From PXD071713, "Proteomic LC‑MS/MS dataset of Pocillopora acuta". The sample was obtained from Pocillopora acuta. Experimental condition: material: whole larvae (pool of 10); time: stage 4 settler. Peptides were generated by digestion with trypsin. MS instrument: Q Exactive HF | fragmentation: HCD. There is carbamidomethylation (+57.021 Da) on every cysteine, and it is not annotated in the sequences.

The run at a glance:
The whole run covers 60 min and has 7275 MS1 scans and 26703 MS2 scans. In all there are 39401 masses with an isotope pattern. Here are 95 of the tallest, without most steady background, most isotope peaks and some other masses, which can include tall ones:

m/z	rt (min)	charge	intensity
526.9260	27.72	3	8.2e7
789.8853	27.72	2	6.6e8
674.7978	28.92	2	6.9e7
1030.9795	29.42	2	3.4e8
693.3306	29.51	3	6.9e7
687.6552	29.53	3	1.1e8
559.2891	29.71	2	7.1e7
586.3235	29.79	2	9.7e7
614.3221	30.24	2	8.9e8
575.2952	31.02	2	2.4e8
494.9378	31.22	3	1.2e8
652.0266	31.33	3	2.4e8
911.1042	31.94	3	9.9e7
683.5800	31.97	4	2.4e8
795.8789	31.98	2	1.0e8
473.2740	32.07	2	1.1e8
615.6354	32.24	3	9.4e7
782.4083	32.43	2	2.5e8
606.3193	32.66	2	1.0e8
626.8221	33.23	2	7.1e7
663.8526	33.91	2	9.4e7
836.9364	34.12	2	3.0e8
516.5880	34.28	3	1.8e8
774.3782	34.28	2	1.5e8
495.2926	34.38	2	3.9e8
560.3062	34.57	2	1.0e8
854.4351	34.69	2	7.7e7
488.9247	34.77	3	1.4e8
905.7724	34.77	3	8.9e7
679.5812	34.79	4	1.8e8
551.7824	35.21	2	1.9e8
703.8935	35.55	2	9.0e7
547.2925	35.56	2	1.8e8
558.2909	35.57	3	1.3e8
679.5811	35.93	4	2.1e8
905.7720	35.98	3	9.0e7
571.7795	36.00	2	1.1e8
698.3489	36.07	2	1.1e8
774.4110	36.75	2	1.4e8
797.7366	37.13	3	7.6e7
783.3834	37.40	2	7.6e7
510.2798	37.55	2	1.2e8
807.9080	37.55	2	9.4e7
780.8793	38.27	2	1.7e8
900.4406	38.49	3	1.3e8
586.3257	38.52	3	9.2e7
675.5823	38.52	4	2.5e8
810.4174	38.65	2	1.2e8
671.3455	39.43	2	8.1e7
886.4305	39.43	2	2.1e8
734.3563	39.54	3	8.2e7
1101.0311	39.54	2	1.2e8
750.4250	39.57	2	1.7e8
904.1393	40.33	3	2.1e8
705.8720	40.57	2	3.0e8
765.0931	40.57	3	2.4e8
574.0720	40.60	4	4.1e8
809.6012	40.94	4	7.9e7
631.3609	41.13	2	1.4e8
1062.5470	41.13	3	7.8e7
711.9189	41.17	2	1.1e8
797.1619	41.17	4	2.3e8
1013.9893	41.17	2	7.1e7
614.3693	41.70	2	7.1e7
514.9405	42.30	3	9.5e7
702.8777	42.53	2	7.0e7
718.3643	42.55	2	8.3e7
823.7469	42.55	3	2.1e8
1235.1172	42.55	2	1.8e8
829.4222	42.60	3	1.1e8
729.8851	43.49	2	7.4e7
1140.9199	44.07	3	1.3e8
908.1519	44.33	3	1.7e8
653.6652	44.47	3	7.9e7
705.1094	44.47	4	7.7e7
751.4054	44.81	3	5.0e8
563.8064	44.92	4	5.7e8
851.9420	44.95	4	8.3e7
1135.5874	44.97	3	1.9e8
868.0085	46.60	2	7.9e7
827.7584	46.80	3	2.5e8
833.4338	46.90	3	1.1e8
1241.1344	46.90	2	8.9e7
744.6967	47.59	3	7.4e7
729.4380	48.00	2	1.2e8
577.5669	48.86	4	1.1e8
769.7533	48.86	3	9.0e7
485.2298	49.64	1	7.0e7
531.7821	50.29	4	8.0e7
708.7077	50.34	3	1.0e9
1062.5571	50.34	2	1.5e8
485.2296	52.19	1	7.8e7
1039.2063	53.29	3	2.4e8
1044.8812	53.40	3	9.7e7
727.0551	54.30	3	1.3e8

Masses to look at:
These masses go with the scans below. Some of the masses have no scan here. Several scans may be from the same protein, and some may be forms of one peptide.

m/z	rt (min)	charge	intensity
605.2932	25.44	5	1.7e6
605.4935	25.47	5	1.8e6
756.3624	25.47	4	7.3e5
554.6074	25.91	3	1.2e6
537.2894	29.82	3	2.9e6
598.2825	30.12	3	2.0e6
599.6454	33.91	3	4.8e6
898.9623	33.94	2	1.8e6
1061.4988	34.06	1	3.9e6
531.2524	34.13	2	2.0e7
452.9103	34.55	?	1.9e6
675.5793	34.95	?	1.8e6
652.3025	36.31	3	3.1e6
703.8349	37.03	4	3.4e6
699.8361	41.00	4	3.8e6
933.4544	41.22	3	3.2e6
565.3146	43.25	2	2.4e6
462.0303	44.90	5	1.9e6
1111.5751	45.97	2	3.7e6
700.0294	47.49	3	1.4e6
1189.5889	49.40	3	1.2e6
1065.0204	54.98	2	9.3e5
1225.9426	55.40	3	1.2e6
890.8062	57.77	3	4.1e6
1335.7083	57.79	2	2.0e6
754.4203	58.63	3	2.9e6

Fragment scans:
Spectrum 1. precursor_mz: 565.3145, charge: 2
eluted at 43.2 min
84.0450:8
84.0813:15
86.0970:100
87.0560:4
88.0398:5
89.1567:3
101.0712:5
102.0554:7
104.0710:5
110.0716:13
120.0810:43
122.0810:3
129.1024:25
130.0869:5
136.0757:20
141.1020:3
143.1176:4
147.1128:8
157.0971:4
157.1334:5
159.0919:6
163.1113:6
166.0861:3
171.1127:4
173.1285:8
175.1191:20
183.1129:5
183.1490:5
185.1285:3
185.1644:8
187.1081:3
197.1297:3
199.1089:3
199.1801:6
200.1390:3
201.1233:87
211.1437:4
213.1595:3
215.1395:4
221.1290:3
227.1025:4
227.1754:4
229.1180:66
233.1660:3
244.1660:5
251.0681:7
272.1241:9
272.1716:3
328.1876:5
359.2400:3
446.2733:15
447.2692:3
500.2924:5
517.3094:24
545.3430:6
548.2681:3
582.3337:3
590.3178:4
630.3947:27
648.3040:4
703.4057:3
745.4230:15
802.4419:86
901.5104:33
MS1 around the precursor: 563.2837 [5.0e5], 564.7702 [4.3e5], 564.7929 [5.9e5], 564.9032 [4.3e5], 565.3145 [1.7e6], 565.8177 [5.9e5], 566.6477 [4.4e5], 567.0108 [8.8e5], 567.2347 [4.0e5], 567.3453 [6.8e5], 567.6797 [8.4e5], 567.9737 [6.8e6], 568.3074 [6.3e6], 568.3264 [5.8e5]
Suggested sequence: DLVGDLASAIR
Confidence: 0.99
Interpreted peaks: immonium L/I at 86.10, a1 at 88.04, int VG-CO at 129.10, int VG at 157.10, int LA-CO at 157.13, y1 at 175.12, int LA at 185.13, int LV-CO at 185.16, a2 at 201.12, int LV at 213.16, b2 at 229.12, int VGD at 272.12, b3 at 328.19, y3 at 359.24, y4 at 446.27, y5 at 517.31, y6 at 630.39, y7 at 745.42, y8 at 802.44, y9 at 901.51

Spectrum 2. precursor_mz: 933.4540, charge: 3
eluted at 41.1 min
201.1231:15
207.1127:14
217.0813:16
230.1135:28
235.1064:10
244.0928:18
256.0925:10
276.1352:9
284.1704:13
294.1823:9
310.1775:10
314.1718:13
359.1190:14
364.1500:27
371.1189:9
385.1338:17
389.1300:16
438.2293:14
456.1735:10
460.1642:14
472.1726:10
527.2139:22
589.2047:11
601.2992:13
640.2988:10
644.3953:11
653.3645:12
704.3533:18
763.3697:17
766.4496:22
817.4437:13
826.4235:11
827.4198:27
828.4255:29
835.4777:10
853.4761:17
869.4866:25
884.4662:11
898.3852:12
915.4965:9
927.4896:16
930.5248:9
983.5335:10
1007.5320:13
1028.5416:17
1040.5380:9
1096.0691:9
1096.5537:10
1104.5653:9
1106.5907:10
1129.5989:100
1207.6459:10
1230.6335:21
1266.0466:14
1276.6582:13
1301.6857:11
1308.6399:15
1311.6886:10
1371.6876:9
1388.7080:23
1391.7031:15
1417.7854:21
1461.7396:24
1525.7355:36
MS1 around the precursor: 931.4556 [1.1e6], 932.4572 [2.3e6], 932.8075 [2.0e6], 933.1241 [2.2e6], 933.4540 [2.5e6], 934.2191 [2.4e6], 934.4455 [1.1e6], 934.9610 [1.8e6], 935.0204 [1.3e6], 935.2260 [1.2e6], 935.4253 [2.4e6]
Suggested sequence: DTGDAEQDVVIKPGM(+15.99)MYLIWAYHK at M+2
Confidence: 0.35
Other candidates: DTGDAEQDVVIKPGMM(+15.99)YLIWAYHK at M+2 (prob. 0.35); DTGDAEQDVVIKP(+15.99)GMMYLIWAYHK at M+2 (prob. 0.20)
The doubt is over which residue is modified.
Interpreted peaks under the best match: b2 at 217.08, int GDA at 244.09, b3-H2O at 256.09, y2 at 284.17, int DVV at 314.17, b4-H2O at 371.12, b4 at 389.13, b5 at 460.16, b6 at 589.20, y5 at 704.35, y12++ at 763.37, y6 at 817.44, y13++ at 827.42, y7 at 930.52, y17++ at 1040.54, y18-NH3++ at 1096.07, y18++ at 1104.57, y12-CH4SO at 1461.74, y12 at 1525.74

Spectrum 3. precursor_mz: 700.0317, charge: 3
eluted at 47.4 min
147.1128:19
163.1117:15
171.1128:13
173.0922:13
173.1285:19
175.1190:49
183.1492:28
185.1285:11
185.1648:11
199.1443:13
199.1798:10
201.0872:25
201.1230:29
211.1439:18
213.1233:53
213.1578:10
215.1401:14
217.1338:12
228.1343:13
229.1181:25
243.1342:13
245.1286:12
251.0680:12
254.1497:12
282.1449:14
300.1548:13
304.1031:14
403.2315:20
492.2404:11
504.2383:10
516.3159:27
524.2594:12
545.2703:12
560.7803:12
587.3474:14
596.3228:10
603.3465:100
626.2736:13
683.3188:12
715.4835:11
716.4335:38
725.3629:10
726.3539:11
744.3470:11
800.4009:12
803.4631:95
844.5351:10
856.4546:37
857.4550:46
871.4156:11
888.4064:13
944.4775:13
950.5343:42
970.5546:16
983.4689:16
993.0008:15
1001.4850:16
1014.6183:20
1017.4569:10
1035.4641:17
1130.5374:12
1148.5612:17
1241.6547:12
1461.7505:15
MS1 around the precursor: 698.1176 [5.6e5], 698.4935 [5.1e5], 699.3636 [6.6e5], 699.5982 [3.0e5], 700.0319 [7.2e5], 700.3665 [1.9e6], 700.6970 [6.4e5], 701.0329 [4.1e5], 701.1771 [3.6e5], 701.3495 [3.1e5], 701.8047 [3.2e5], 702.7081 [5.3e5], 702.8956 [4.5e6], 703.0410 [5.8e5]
Suggested sequence: IPFAAHGYGSFFSLSILDR
Confidence: 0.99
Interpreted peaks: int SL-CO at 173.13, y1 at 175.12, a2 at 183.15, int SL at 201.12, b2 at 211.14, int PF-CO at 217.13, int LD at 229.12, int PF at 245.13, y3 at 403.23, b10-H2O++ at 492.24, y4 at 516.32, int PFAAH at 524.26, y5 at 603.35, y6 at 716.43, y7 at 803.46, y17++ at 944.48, y8 at 950.53, b10-H2O at 983.47, y18++ at 993.00, b10 at 1001.49, b11-H2O at 1130.54, b11 at 1148.56, y11 at 1241.65, y13 at 1461.75

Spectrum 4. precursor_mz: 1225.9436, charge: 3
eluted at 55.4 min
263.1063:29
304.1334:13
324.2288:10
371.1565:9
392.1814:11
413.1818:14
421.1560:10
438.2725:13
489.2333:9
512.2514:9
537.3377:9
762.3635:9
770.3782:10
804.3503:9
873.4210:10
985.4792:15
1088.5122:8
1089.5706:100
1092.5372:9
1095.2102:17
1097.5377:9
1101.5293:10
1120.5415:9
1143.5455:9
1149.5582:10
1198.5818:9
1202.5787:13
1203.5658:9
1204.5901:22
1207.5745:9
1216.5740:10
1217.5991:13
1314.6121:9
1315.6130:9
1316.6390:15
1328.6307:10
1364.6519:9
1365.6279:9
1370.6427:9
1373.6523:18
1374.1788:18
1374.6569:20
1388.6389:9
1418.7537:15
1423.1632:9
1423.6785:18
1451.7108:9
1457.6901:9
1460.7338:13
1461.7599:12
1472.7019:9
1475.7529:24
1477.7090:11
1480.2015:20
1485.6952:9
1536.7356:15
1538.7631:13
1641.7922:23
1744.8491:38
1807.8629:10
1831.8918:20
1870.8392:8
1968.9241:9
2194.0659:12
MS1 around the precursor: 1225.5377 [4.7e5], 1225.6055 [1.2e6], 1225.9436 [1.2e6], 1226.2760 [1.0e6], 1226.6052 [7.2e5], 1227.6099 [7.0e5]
Suggested sequence: DLYPLLNVDDLYGTLHSPGDGTIDPASWATSLTR at M+2
Confidence: 0.90
Interpreted peaks: int PLL at 324.23, int DPAS at 371.16, b3 at 392.18, int PLLN at 438.27, b4 at 489.23, int PLLNV at 537.34, y10 at 1089.57, y22++ at 1120.54, y11 at 1204.59, y26-H2O++ at 1364.65, y26++ at 1373.65, y13 at 1418.75, y27++ at 1423.16, y14 at 1475.75, y28++ at 1480.20, y29++ at 1536.74, y31++ at 1641.79, y17 at 1744.85, y18 at 1831.89, y19 at 1968.92

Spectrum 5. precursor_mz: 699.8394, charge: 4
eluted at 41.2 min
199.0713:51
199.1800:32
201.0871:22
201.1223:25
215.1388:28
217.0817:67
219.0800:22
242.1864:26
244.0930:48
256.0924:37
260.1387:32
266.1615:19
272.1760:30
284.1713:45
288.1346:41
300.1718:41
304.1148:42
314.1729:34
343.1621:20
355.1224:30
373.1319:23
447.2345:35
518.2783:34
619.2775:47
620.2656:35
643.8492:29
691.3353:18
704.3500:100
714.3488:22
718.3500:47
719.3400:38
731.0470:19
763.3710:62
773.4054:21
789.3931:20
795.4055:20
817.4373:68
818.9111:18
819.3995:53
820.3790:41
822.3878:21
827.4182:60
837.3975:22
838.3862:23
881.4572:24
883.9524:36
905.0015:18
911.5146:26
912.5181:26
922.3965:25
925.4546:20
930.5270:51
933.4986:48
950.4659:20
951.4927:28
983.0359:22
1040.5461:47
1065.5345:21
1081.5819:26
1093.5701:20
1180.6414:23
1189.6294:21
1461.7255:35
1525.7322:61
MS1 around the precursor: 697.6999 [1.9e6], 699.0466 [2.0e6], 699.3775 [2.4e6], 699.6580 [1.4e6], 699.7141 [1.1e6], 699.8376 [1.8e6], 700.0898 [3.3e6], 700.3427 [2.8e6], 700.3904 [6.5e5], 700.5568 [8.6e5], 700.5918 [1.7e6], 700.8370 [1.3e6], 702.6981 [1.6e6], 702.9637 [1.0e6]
Suggested sequence: DTGDAEQDVVIKPGM(+15.99)MYLIWAYHK
Confidence: 0.55
Other candidates: DTGDAEQDVVIKPGMM(+15.99)YLIWAYHK (prob. 0.45)
The doubt is over which residue is modified.
Interpreted peaks under the best match: b2-H2O at 199.07, b2 at 217.08, int GDA at 244.09, b3-H2O at 256.09, y2-H2O at 266.16, y2 at 284.17, int DVV at 314.17, int QDV at 343.16, y3 at 447.23, y4 at 518.28, y5 at 704.35, y12++ at 763.37, y6 at 817.44, y13-NH3++ at 818.91, y13++ at 827.42, y14++ at 883.95, y7 at 930.53, y15++ at 933.50, y16++ at 983.04, y17++ at 1040.55, y8 at 1093.57, y12 at 1525.73

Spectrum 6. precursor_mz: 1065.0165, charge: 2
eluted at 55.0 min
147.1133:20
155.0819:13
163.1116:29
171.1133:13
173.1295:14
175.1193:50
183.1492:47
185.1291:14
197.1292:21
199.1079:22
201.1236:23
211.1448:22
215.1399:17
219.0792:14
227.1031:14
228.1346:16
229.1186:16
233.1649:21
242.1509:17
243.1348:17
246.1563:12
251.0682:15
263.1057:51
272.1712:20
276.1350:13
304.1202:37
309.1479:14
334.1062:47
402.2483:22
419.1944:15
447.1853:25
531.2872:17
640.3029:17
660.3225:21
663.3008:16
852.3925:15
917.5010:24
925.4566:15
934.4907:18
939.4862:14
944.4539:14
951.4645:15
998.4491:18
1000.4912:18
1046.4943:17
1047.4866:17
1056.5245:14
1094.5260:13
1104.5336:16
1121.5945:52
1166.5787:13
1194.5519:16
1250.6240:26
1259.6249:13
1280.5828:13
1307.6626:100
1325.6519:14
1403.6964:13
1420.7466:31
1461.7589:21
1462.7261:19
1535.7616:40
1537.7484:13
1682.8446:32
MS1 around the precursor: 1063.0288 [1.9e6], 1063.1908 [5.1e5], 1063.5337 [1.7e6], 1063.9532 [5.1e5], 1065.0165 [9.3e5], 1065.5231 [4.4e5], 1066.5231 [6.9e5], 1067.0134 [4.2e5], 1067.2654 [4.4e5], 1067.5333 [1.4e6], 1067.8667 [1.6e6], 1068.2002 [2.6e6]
Suggested sequence: AM(+15.99)DLFDLGEGFSSLVEGVAR
Confidence: 0.99
Interpreted peaks: b2-CH4SO at 155.08, y1 at 175.12, b2 at 219.08, int GVA at 228.13, y2 at 246.16, b3 at 334.11, y4 at 402.25, a4 at 419.19, b4 at 447.19, y5 at 531.29, y9 at 917.50, y11 at 1121.59, y12 at 1250.62, y13 at 1307.66, y14-NH3 at 1403.70, y14 at 1420.75, y15 at 1535.76, y16 at 1682.84

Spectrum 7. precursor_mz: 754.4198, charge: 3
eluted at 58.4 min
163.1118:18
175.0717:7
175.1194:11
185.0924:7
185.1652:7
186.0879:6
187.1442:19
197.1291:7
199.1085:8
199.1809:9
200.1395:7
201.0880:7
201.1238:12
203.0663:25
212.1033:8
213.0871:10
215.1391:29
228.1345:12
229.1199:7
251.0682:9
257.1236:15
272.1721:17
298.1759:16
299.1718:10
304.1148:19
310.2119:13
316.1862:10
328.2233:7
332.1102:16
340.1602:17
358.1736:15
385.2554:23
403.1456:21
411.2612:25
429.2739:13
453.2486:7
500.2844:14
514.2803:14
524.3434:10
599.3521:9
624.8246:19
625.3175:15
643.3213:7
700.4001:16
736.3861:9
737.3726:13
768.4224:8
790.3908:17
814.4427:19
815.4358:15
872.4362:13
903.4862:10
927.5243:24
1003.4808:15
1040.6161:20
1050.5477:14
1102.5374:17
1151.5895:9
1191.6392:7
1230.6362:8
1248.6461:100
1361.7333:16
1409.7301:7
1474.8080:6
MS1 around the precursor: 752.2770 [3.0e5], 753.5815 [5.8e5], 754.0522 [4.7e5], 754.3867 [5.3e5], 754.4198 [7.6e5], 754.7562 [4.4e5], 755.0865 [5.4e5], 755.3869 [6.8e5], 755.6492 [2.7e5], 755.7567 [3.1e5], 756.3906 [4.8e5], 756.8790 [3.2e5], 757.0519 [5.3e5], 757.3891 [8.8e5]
Suggested sequence: AGQTITLTIIPTFIFEHMVK at M+1
Confidence: 0.90
Interpreted peaks: b3 at 257.12, int TIT-H2O at 298.18, int ITL-H2O at 310.21, int TIT at 316.19, int ITL at 328.22, b4-H2O at 340.16, b4 at 358.17, int TITL at 429.27, b5-H2O at 453.25, y4 at 514.28, y10++ at 624.82, y5-H2O at 625.32, y5 at 643.32, b8-H2O at 768.42, y6 at 790.39, y7 at 903.49, y8 at 1050.55, y9 at 1151.59, y10-H2O at 1230.64, y10 at 1248.65, y11 at 1361.73, y12 at 1474.81

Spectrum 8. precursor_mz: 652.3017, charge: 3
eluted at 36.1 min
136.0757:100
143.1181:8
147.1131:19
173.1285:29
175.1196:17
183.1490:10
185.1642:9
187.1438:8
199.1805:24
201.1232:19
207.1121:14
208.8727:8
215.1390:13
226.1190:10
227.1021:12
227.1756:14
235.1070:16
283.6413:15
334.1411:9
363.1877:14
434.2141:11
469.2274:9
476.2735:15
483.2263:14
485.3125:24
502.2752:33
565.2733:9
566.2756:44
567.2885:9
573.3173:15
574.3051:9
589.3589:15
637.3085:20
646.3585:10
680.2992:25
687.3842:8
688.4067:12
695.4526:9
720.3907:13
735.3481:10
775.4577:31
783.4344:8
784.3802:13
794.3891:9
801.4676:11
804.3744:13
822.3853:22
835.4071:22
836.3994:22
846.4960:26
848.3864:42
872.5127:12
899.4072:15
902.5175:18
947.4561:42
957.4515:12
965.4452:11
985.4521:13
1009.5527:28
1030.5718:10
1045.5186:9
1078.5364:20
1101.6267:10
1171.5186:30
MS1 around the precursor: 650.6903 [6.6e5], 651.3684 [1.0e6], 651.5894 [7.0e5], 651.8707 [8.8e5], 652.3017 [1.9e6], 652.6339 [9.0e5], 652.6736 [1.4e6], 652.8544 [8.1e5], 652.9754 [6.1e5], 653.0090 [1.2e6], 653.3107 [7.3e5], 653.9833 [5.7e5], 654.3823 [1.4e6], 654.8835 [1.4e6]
Suggested sequence: NYRPGFSYADFAPM(+15.99)FR
Confidence: 0.99
Interpreted peaks: immonium Y at 136.08, y1 at 175.12, y4++ at 283.64, int ADF at 334.14, b3 at 434.21, y3 at 469.23, y4-CH4SO at 502.28, y4 at 566.28, y5-CH4SO at 573.32, y5 at 637.31, y6 at 784.38, a7 at 794.39, b7-H2O at 804.37, b7 at 822.39, y7-CH4SO at 835.41, y7 at 899.41, a8 at 957.45, b8 at 985.45, b10 at 1171.52

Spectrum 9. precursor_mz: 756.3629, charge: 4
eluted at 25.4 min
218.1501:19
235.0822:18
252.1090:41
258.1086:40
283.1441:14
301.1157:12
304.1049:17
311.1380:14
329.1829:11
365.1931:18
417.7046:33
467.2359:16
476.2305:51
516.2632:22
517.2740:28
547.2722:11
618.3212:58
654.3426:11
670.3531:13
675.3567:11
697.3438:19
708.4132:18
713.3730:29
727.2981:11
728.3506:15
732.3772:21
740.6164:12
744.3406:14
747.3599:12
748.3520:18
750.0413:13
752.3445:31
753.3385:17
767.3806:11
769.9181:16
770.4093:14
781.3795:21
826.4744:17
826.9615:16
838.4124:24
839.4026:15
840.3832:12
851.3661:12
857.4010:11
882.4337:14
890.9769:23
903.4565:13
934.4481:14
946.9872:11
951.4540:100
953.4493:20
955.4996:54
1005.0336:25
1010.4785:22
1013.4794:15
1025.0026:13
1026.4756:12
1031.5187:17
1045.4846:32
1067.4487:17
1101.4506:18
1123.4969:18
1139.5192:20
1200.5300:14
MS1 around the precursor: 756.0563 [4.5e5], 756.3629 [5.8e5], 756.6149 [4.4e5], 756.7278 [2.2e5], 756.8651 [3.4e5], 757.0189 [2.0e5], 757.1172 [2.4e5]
Suggested sequence: NHIFGQHVANFM(+15.99)TELKEQDEEAYKK
Confidence: 0.90
Interpreted peaks: b2-NH3 at 235.08, b2 at 252.11, b3 at 365.19, b7++ at 417.70, b8++ at 467.24, b6 at 697.34, b13-H2O++ at 748.35, y6 at 767.38, y7 at 882.43, y8 at 1010.48, y17++ at 1045.48, y9 at 1139.52

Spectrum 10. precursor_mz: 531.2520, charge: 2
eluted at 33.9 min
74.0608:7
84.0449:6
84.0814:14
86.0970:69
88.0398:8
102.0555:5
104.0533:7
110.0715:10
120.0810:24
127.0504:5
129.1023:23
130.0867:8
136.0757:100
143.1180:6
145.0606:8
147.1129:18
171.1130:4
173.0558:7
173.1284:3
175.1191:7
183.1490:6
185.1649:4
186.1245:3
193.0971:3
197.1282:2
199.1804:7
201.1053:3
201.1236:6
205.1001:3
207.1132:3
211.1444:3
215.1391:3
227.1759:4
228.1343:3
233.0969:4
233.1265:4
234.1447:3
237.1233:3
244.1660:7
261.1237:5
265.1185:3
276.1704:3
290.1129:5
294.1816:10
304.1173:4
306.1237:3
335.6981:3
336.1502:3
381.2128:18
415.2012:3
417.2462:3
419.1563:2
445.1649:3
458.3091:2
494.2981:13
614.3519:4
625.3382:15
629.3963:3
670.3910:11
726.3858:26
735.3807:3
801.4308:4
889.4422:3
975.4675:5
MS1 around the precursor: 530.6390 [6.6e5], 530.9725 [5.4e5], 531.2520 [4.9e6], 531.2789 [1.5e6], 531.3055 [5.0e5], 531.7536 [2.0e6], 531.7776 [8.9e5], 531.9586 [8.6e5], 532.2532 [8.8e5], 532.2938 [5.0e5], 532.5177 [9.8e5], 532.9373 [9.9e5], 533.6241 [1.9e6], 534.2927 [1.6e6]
Suggested sequence: DGYTMLSFK
Confidence: 0.99
Interpreted peaks: immonium T at 74.06, immonium K-NH3 at 84.08, immonium L/I at 86.10, a1 at 88.04, immonium M at 104.05, immonium F at 120.08, y1-H2O at 129.10, y1-NH3 at 130.09, immonium Y at 136.08, a2 at 145.06, y1 at 147.11, b2 at 173.06, int LS-CO at 173.13, int LS at 201.12, int TM-CO at 205.10, int TM at 233.10, int YT-CO at 237.12, int YT at 265.12, y2-H2O at 276.17, y2 at 294.18, y3 at 381.21, b4-H2O at 419.16, y4 at 494.30, y5 at 625.34, y6 at 726.39, y7 at 889.44

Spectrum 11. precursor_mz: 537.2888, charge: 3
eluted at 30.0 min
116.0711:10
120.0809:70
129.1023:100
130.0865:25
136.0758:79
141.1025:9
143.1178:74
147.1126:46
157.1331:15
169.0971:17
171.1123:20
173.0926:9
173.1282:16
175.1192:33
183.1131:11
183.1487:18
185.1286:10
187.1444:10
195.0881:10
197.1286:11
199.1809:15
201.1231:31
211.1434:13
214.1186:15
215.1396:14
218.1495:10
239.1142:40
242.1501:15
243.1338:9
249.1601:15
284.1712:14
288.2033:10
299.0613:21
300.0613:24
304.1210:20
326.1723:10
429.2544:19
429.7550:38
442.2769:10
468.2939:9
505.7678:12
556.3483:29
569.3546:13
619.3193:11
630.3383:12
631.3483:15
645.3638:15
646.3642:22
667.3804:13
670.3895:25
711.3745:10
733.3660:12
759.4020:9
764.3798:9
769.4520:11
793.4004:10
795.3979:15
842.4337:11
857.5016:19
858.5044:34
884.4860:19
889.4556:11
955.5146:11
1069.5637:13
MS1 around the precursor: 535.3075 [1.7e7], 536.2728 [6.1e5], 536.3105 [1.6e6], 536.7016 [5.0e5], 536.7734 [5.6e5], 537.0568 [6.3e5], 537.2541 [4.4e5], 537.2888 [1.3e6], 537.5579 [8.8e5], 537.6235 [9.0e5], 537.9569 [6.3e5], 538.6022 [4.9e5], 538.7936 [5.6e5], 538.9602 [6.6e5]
Suggested sequence: GLQEINADVTTLAHK
Confidence: 0.99
Interpreted peaks: y1-H2O at 129.10, y1-NH3 at 130.09, a2 at 143.12, y1 at 147.11, b2 at 171.11, y2 at 284.17, y4 at 468.29, y6 at 670.39, y13-H2O++ at 711.37, y7 at 769.45, y8 at 884.49, y9 at 955.51, y10 at 1069.56

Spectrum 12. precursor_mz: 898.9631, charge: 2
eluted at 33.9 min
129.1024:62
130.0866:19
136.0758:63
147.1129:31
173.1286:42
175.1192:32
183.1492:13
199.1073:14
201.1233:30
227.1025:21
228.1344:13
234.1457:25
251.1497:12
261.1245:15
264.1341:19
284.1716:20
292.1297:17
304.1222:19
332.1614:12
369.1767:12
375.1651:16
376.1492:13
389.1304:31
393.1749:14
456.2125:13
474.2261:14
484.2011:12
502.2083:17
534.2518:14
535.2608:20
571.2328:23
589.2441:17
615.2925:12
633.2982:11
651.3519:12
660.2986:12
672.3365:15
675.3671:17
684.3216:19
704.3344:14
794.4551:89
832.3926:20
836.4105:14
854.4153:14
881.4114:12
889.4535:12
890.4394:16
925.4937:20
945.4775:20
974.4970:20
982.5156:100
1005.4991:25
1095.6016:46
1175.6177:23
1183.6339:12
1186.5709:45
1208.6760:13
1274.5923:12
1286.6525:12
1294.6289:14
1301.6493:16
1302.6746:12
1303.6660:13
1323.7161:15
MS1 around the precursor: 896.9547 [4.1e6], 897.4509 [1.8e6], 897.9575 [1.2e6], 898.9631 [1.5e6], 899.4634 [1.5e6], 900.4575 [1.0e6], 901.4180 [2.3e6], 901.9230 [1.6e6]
Suggested sequence: SISGEDLLGMPTAQLHK
Confidence: 0.99
Interpreted peaks: y1-H2O at 129.10, y1-NH3 at 130.09, y1 at 147.11, a2 at 173.13, b2 at 201.12, y2 at 284.17, int SGED at 389.13, b5-H2O at 456.21, b5 at 474.23, b6-H2O at 571.23, b6 at 589.24, b7-H2O at 684.32, y7 at 794.46, b9-H2O at 854.42, y8 at 925.49, y9 at 982.52, y10 at 1095.60, y11 at 1208.68, y12 at 1323.72

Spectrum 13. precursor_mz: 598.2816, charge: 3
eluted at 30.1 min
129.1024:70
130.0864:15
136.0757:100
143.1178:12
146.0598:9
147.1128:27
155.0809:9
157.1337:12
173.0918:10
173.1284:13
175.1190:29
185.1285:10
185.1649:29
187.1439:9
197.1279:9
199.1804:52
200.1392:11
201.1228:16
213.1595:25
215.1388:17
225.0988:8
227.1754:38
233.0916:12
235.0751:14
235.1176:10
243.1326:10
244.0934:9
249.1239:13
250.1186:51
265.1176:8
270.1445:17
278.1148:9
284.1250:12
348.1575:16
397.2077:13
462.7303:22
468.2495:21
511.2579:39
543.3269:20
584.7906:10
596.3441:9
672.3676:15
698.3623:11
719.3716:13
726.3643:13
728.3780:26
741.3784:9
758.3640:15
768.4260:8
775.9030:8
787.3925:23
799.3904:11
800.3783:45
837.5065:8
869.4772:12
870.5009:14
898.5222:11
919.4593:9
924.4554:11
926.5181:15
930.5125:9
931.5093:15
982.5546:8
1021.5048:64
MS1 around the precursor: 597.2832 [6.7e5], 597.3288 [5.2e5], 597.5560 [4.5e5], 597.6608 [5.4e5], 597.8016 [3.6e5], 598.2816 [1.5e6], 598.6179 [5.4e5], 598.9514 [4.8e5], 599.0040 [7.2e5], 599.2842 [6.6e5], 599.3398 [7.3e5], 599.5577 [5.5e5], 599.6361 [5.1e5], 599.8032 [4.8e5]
Suggested sequence: NYSM(+15.99)LFPHDEPLASR
Confidence: 0.99
Interpreted peaks: immonium Y at 136.08, y1 at 175.12, a2 at 250.12, b2 at 278.11, int SM(+15.99)L at 348.16, y8++ at 462.73, y9++ at 511.26, y5 at 543.33, y10++ at 584.79, y6 at 672.37, y13-CH4SO++ at 726.36, y13++ at 758.36, y7 at 787.39, y8 at 924.46, y9 at 1021.50

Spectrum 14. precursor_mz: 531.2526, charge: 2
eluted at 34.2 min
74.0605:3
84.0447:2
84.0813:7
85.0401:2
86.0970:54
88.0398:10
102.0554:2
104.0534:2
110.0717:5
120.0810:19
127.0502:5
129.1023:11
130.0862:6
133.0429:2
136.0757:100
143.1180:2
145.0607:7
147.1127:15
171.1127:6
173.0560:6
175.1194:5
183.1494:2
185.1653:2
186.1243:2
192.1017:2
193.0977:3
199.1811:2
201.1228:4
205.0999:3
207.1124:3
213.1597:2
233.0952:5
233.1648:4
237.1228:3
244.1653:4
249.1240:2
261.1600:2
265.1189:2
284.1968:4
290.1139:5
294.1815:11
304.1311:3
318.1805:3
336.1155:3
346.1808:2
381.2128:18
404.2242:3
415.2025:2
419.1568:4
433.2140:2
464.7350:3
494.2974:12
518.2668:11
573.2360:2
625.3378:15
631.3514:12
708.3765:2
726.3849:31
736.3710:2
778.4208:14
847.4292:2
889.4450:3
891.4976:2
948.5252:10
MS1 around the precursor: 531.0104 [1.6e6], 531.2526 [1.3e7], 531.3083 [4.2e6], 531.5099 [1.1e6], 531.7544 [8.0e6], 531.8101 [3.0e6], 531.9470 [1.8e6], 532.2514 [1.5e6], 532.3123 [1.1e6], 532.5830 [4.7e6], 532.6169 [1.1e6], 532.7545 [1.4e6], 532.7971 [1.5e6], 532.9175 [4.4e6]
Same precursor as scan 10 and at about the same time. The peaks in common include that scan's b2, y1, y2, y3, y4, y5, y6 and y7.
Suggested sequence: DGYTMLSFK
Confidence: 0.99
Interpreted peaks: immonium T at 74.06, immonium K-NH3 at 84.08, immonium L/I at 86.10, a1 at 88.04, immonium M at 104.05, immonium F at 120.08, y1-H2O at 129.10, y1-NH3 at 130.09, immonium Y at 136.08, a2 at 145.06, y1 at 147.11, b2 at 173.06, int LS at 201.12, int TM-CO at 205.10, int TM at 233.10, int YT-CO at 237.12, int YT at 265.12, y2 at 294.18, b3 at 336.12, int TML at 346.18, y3 at 381.21, b4-H2O at 419.16, int TMLS at 433.21, y8-H2O++ at 464.74, y4 at 494.30, y5 at 625.34, y6-H2O at 708.38, y6 at 726.38, y7 at 889.45
Probably mixed in: IGLFINAASR [z=2] - b2 at 171.11, y1 at 175.12, b3 at 284.20, y4 at 404.22, y5 at 518.27, y6 at 631.35, y7 at 778.42, y9 at 948.53

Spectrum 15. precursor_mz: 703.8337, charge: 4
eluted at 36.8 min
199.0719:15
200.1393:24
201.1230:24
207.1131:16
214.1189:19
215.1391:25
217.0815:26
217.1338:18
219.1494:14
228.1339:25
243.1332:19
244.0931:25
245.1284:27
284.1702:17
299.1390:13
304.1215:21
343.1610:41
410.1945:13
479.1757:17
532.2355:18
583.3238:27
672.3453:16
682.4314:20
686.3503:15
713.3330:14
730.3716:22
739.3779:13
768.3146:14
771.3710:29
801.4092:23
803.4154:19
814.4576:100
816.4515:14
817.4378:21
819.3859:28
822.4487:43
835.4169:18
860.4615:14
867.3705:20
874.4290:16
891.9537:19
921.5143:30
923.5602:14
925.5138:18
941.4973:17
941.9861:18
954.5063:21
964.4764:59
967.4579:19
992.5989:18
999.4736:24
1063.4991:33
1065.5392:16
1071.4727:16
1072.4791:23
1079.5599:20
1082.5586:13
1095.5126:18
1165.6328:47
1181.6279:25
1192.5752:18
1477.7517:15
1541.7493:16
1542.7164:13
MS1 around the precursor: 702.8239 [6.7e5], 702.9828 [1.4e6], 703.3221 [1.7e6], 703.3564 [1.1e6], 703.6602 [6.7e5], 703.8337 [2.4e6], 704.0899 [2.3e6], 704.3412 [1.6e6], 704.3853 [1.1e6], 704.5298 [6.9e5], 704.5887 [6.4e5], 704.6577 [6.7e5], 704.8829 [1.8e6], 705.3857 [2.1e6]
Suggested sequence: DTGDAEQDVVIKPGM(+15.99)M(+15.99)YLIWAYHK
Confidence: 0.90
Interpreted peaks: b2-H2O at 199.07, b2 at 217.08, y2 at 284.17, b14++ at 713.33, y12++ at 771.37, y13-CH4SO++ at 803.42, y6 at 817.44, y13++ at 835.42, y14++ at 891.95, y15++ at 941.50, y12 at 1541.75

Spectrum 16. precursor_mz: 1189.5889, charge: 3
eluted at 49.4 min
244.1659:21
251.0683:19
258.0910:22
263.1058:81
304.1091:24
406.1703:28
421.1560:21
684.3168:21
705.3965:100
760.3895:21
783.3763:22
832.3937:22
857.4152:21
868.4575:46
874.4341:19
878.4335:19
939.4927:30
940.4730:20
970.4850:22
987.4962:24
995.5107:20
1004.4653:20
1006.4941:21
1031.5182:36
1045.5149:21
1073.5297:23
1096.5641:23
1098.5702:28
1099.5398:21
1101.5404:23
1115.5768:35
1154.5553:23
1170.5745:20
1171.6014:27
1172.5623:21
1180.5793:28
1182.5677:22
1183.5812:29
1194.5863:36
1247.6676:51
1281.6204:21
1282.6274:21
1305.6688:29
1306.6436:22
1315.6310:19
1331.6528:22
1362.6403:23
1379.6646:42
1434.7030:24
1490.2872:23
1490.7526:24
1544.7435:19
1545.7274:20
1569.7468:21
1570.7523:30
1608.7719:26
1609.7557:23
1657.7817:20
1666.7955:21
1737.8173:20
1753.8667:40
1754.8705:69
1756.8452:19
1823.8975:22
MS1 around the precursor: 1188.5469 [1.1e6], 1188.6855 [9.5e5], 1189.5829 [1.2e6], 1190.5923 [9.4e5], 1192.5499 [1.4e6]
Suggested sequence: NQYLQLNLGAPTTIGMIETQGQYYYPNFVTK at M+1
Confidence: 0.85
Interpreted peaks: b3 at 406.17, y6 at 705.40, b6 at 760.39, b7-NH3 at 857.42, y7 at 868.46, b7 at 874.43, b8-NH3 at 970.49, y8 at 1031.52, b10-NH3 at 1098.57, b10 at 1115.58, precursor-NH3+++ at 1183.58, y9 at 1194.59, y23-NH3++ at 1281.62, y11-NH3 at 1362.64, y11 at 1379.66, y13 at 1608.77, y14 at 1737.82

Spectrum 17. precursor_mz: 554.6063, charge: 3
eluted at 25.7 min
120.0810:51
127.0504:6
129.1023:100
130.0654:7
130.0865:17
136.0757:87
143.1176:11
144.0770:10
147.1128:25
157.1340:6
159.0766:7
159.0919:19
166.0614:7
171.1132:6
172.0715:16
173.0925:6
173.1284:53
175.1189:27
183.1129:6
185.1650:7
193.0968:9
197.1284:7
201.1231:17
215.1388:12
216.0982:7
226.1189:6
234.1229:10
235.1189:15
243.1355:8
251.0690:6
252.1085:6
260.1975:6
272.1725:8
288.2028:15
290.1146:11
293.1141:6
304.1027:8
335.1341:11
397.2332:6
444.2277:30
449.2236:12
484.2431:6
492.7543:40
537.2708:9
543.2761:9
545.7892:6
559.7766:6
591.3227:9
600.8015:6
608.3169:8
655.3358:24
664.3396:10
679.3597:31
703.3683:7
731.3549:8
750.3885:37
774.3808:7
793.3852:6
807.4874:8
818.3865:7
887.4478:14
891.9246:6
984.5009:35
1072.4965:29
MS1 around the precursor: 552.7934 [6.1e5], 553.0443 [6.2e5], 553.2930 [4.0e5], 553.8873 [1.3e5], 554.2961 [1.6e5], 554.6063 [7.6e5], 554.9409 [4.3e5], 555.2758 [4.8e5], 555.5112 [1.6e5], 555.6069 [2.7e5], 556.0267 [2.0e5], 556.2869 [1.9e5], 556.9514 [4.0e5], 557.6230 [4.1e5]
Suggested sequence: NGYELTPHAAANFTR
Confidence: 0.99
Interpreted peaks: immonium F at 120.08, immonium Y at 136.08, a2 at 144.08, b2 at 172.07, y1 at 175.12, int LT-H2O at 197.13, int LT at 215.14, int PH at 235.12, int EL at 243.14, int YE at 293.11, b3 at 335.13, y8++ at 444.23, y9-NH3++ at 484.24, y9++ at 492.75, y10++ at 543.28, y5 at 608.32, y12-H2O++ at 655.34, y12++ at 664.34, y7 at 750.39, y14++ at 774.38, y8 at 887.45, y9 at 984.50

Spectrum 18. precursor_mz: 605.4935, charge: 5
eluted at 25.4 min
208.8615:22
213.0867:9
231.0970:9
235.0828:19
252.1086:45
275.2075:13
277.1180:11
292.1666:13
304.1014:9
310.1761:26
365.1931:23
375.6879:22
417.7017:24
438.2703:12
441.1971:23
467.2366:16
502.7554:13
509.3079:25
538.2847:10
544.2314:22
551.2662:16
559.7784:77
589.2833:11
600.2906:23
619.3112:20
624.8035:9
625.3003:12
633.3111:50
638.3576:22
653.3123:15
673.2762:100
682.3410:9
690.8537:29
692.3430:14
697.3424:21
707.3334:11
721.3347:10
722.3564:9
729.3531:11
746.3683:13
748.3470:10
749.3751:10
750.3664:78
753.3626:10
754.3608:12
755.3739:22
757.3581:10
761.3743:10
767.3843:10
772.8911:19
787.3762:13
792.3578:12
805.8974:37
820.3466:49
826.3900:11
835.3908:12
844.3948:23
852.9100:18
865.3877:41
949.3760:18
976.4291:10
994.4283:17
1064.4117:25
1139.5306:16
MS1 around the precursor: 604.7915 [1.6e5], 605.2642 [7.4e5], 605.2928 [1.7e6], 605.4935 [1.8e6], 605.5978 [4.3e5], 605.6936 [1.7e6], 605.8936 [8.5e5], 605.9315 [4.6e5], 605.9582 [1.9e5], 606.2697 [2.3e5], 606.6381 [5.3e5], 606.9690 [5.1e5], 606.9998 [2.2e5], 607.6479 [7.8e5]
Suggested sequence: NHIFGQHVANFM(+15.99)TELKEQDEEAYKK at M+1
Confidence: 0.99
Interpreted peaks: int TE-H2O at 213.09, int TE at 231.10, b2-NH3 at 235.08, b2 at 252.11, y2 at 275.21, int YK at 292.17, b3 at 365.19, y6-NH3++ at 375.69, b7++ at 417.70, y3 at 438.27, b8++ at 467.24, b9++ at 502.76, y4 at 509.31, b5-H2O at 551.27, b10++ at 559.78, b11-NH3++ at 624.80, y10-H2O++ at 625.30, b11++ at 633.31, y11-NH3++ at 682.34, y11++ at 690.85, b6 at 697.34, y12-H2O++ at 746.37, b13-H2O++ at 748.35, y6-H2O at 749.38, y6-NH3 at 750.37, y12++ at 755.37, b13++ at 757.36, y13++ at 805.90, y7-NH3 at 865.39

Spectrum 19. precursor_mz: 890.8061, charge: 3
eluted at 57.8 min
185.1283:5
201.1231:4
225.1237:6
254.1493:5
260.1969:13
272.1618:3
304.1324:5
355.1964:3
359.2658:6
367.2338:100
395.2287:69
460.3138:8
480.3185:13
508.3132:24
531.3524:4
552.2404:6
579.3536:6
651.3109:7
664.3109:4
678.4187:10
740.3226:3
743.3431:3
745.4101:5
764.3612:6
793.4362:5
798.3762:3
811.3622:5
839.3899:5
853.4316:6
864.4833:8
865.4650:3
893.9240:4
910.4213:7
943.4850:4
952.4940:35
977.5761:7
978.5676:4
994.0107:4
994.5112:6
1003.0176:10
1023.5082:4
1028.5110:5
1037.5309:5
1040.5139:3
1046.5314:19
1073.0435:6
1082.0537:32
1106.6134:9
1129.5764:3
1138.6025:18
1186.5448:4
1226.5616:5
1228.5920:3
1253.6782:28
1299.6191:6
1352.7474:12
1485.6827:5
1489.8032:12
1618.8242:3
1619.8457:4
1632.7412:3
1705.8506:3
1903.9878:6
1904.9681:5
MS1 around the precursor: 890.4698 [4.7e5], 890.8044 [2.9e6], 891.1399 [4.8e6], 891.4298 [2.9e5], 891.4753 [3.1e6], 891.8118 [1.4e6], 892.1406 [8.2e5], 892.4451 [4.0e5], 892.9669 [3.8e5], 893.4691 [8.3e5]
Suggested sequence: (-17.03)-QLGIIASTPTSEHVFELADFATVLK
Confidence: 0.99
Interpreted peaks: int IA at 185.13, int TV at 201.12, b2 at 225.12, a3 at 254.15, y2 at 260.20, int IAS at 272.16, y3 at 359.27, a4 at 367.23, b4 at 395.23, y4 at 460.31, a5 at 480.32, b5 at 508.31, y5 at 531.35, int PTSEH at 552.24, b6 at 579.35, int PTSEHV at 651.31, y6 at 678.42, y13++ at 745.41, b9 at 864.48, y17-H2O++ at 943.49, y17++ at 952.49, y9 at 977.58, y18-H2O++ at 994.01, y18-NH3++ at 994.51, y18++ at 1003.02, y19-H2O++ at 1037.53, y19++ at 1046.53, y20-H2O++ at 1073.04, y20++ at 1082.05, y10 at 1106.61, y21++ at 1138.60, y11 at 1253.68, y12 at 1352.75, y13 at 1489.80, y17 at 1903.99

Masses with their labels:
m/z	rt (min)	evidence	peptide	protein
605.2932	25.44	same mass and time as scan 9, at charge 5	NHIFGQHVANFM(+15.99)TELKEQDEEAYKK	Large ribosomal subunit protein uL18 (A0A3M6UZY0)
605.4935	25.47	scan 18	NHIFGQHVANFM(+15.99)TELKEQDEEAYKK at M+1	Large ribosomal subunit protein uL18 (A0A3M6UZY0)
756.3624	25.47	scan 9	NHIFGQHVANFM(+15.99)TELKEQDEEAYKK	Large ribosomal subunit protein uL18 (A0A3M6UZY0)
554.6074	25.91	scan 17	NGYELTPHAAANFTR	Proteasome subunit beta (A0AAU9WAS0)
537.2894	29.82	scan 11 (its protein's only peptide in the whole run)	GLQEINADVTTLAHK	Dihydrolipoamide acetyltransferase component of pyruvate dehydrogenase complex (A0A3M6U299) (rests on one peptide)
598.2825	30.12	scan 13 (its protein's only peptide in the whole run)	NYSM(+15.99)LFPHDEPLASR	Sarcosine dehydrogenase, mitochondrial (A0A3M6U6E9) (rests on one peptide)
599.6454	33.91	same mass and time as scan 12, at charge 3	SISGEDLLGMPTAQLHK	Uncharacterized protein (A0AAU9XTS5)
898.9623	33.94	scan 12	SISGEDLLGMPTAQLHK	Uncharacterized protein (A0AAU9XTS5)
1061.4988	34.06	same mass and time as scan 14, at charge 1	DGYTMLSFK	DOMON domain-containing protein (A0A3M6UH94)
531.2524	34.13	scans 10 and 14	DGYTMLSFK	DOMON domain-containing protein (A0A3M6UH94)
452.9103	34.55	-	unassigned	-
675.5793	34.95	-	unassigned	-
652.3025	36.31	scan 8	NYRPGFSYADFAPM(+15.99)FR	alpha-L-fucosidase (A0A3M6TXZ1)
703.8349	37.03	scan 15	DTGDAEQDVVIKPGM(+15.99)M(+15.99)YLIWAYHK	DOMON domain-containing protein (A0A3M6UH94)
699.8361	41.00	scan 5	DTGDAEQDVVIKPGM(+15.99)MYLIWAYHK (site uncertain)	DOMON domain-containing protein (A0A3M6UH94)
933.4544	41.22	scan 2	DTGDAEQDVVIKPGM(+15.99)MYLIWAYHK at M+2 (site uncertain)	DOMON domain-containing protein (A0A3M6UH94)
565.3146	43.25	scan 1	DLVGDLASAIR	alpha-L-fucosidase (A0A3M6TXZ1)
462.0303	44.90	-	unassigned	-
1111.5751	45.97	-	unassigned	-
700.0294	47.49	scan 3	IPFAAHGYGSFFSLSILDR	Proteasome subunit beta (A0AAU9WAS0)
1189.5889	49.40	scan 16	NQYLQLNLGAPTTIGMIETQGQYYYPNFVTK at M+1	Uncharacterized protein (A0AAU9XTS5)
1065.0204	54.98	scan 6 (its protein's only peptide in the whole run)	AM(+15.99)DLFDLGEGFSSLVEGVAR	AB hydrolase-1 domain-containing protein (A0A3M6TBH1) (rests on one peptide)
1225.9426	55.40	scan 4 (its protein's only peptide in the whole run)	DLYPLLNVDDLYGTLHSPGDGTIDPASWATSLTR at M+2	Sarcosine dehydrogenase, mitochondrial (A0A3M6U6E9) (rests on one peptide)
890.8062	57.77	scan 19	(-17.03)-QLGIIASTPTSEHVFELADFATVLK	Uncharacterized protein (A0AAU9XTS5)
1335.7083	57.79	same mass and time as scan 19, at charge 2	(-17.03)-QLGIIASTPTSEHVFELADFATVLK	Uncharacterized protein (A0AAU9XTS5)
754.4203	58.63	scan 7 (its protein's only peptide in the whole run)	AGQTITLTIIPTFIFEHMVK at M+1	PDZ domain-containing protein (A0A3M6TBF7) (rests on one peptide)

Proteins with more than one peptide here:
- Scans 1 and 8: 2 peptides of alpha-L-fucosidase (pdam_00000569, A0A3M6TXZ1, Pocillopora damicornis). These scans cover residues 223-238 and 290-300 of its 596 residues.
- Scans 2, 5, 10, 14 and 15: 2 peptides of DOMON domain-containing protein (pdam_00018267, A0A3M6UH94, Pocillopora damicornis). These scans cover residues 128-151 and 269-277 of its 364 residues.
- Scans 3 and 17: 2 peptides of Proteasome subunit beta (PMEA_00003657, A0AAU9WAS0, Pocillopora meandrina). These scans cover residues 71-85 and 127-145 of its 197 residues.
- Scans 4 and 13: 2 peptides of Sarcosine dehydrogenase, mitochondrial (pdam_00005853, A0A3M6U6E9, Pocillopora damicornis). These scans cover residues 184-217 and 462-476 of its 926 residues.
- Scans 12, 16 and 19: 3 peptides of Uncharacterized protein (PMEA_00030605, A0AAU9XTS5, Pocillopora meandrina). These scans cover residues 429-445, 470-494 and 734-764 of its 880 residues.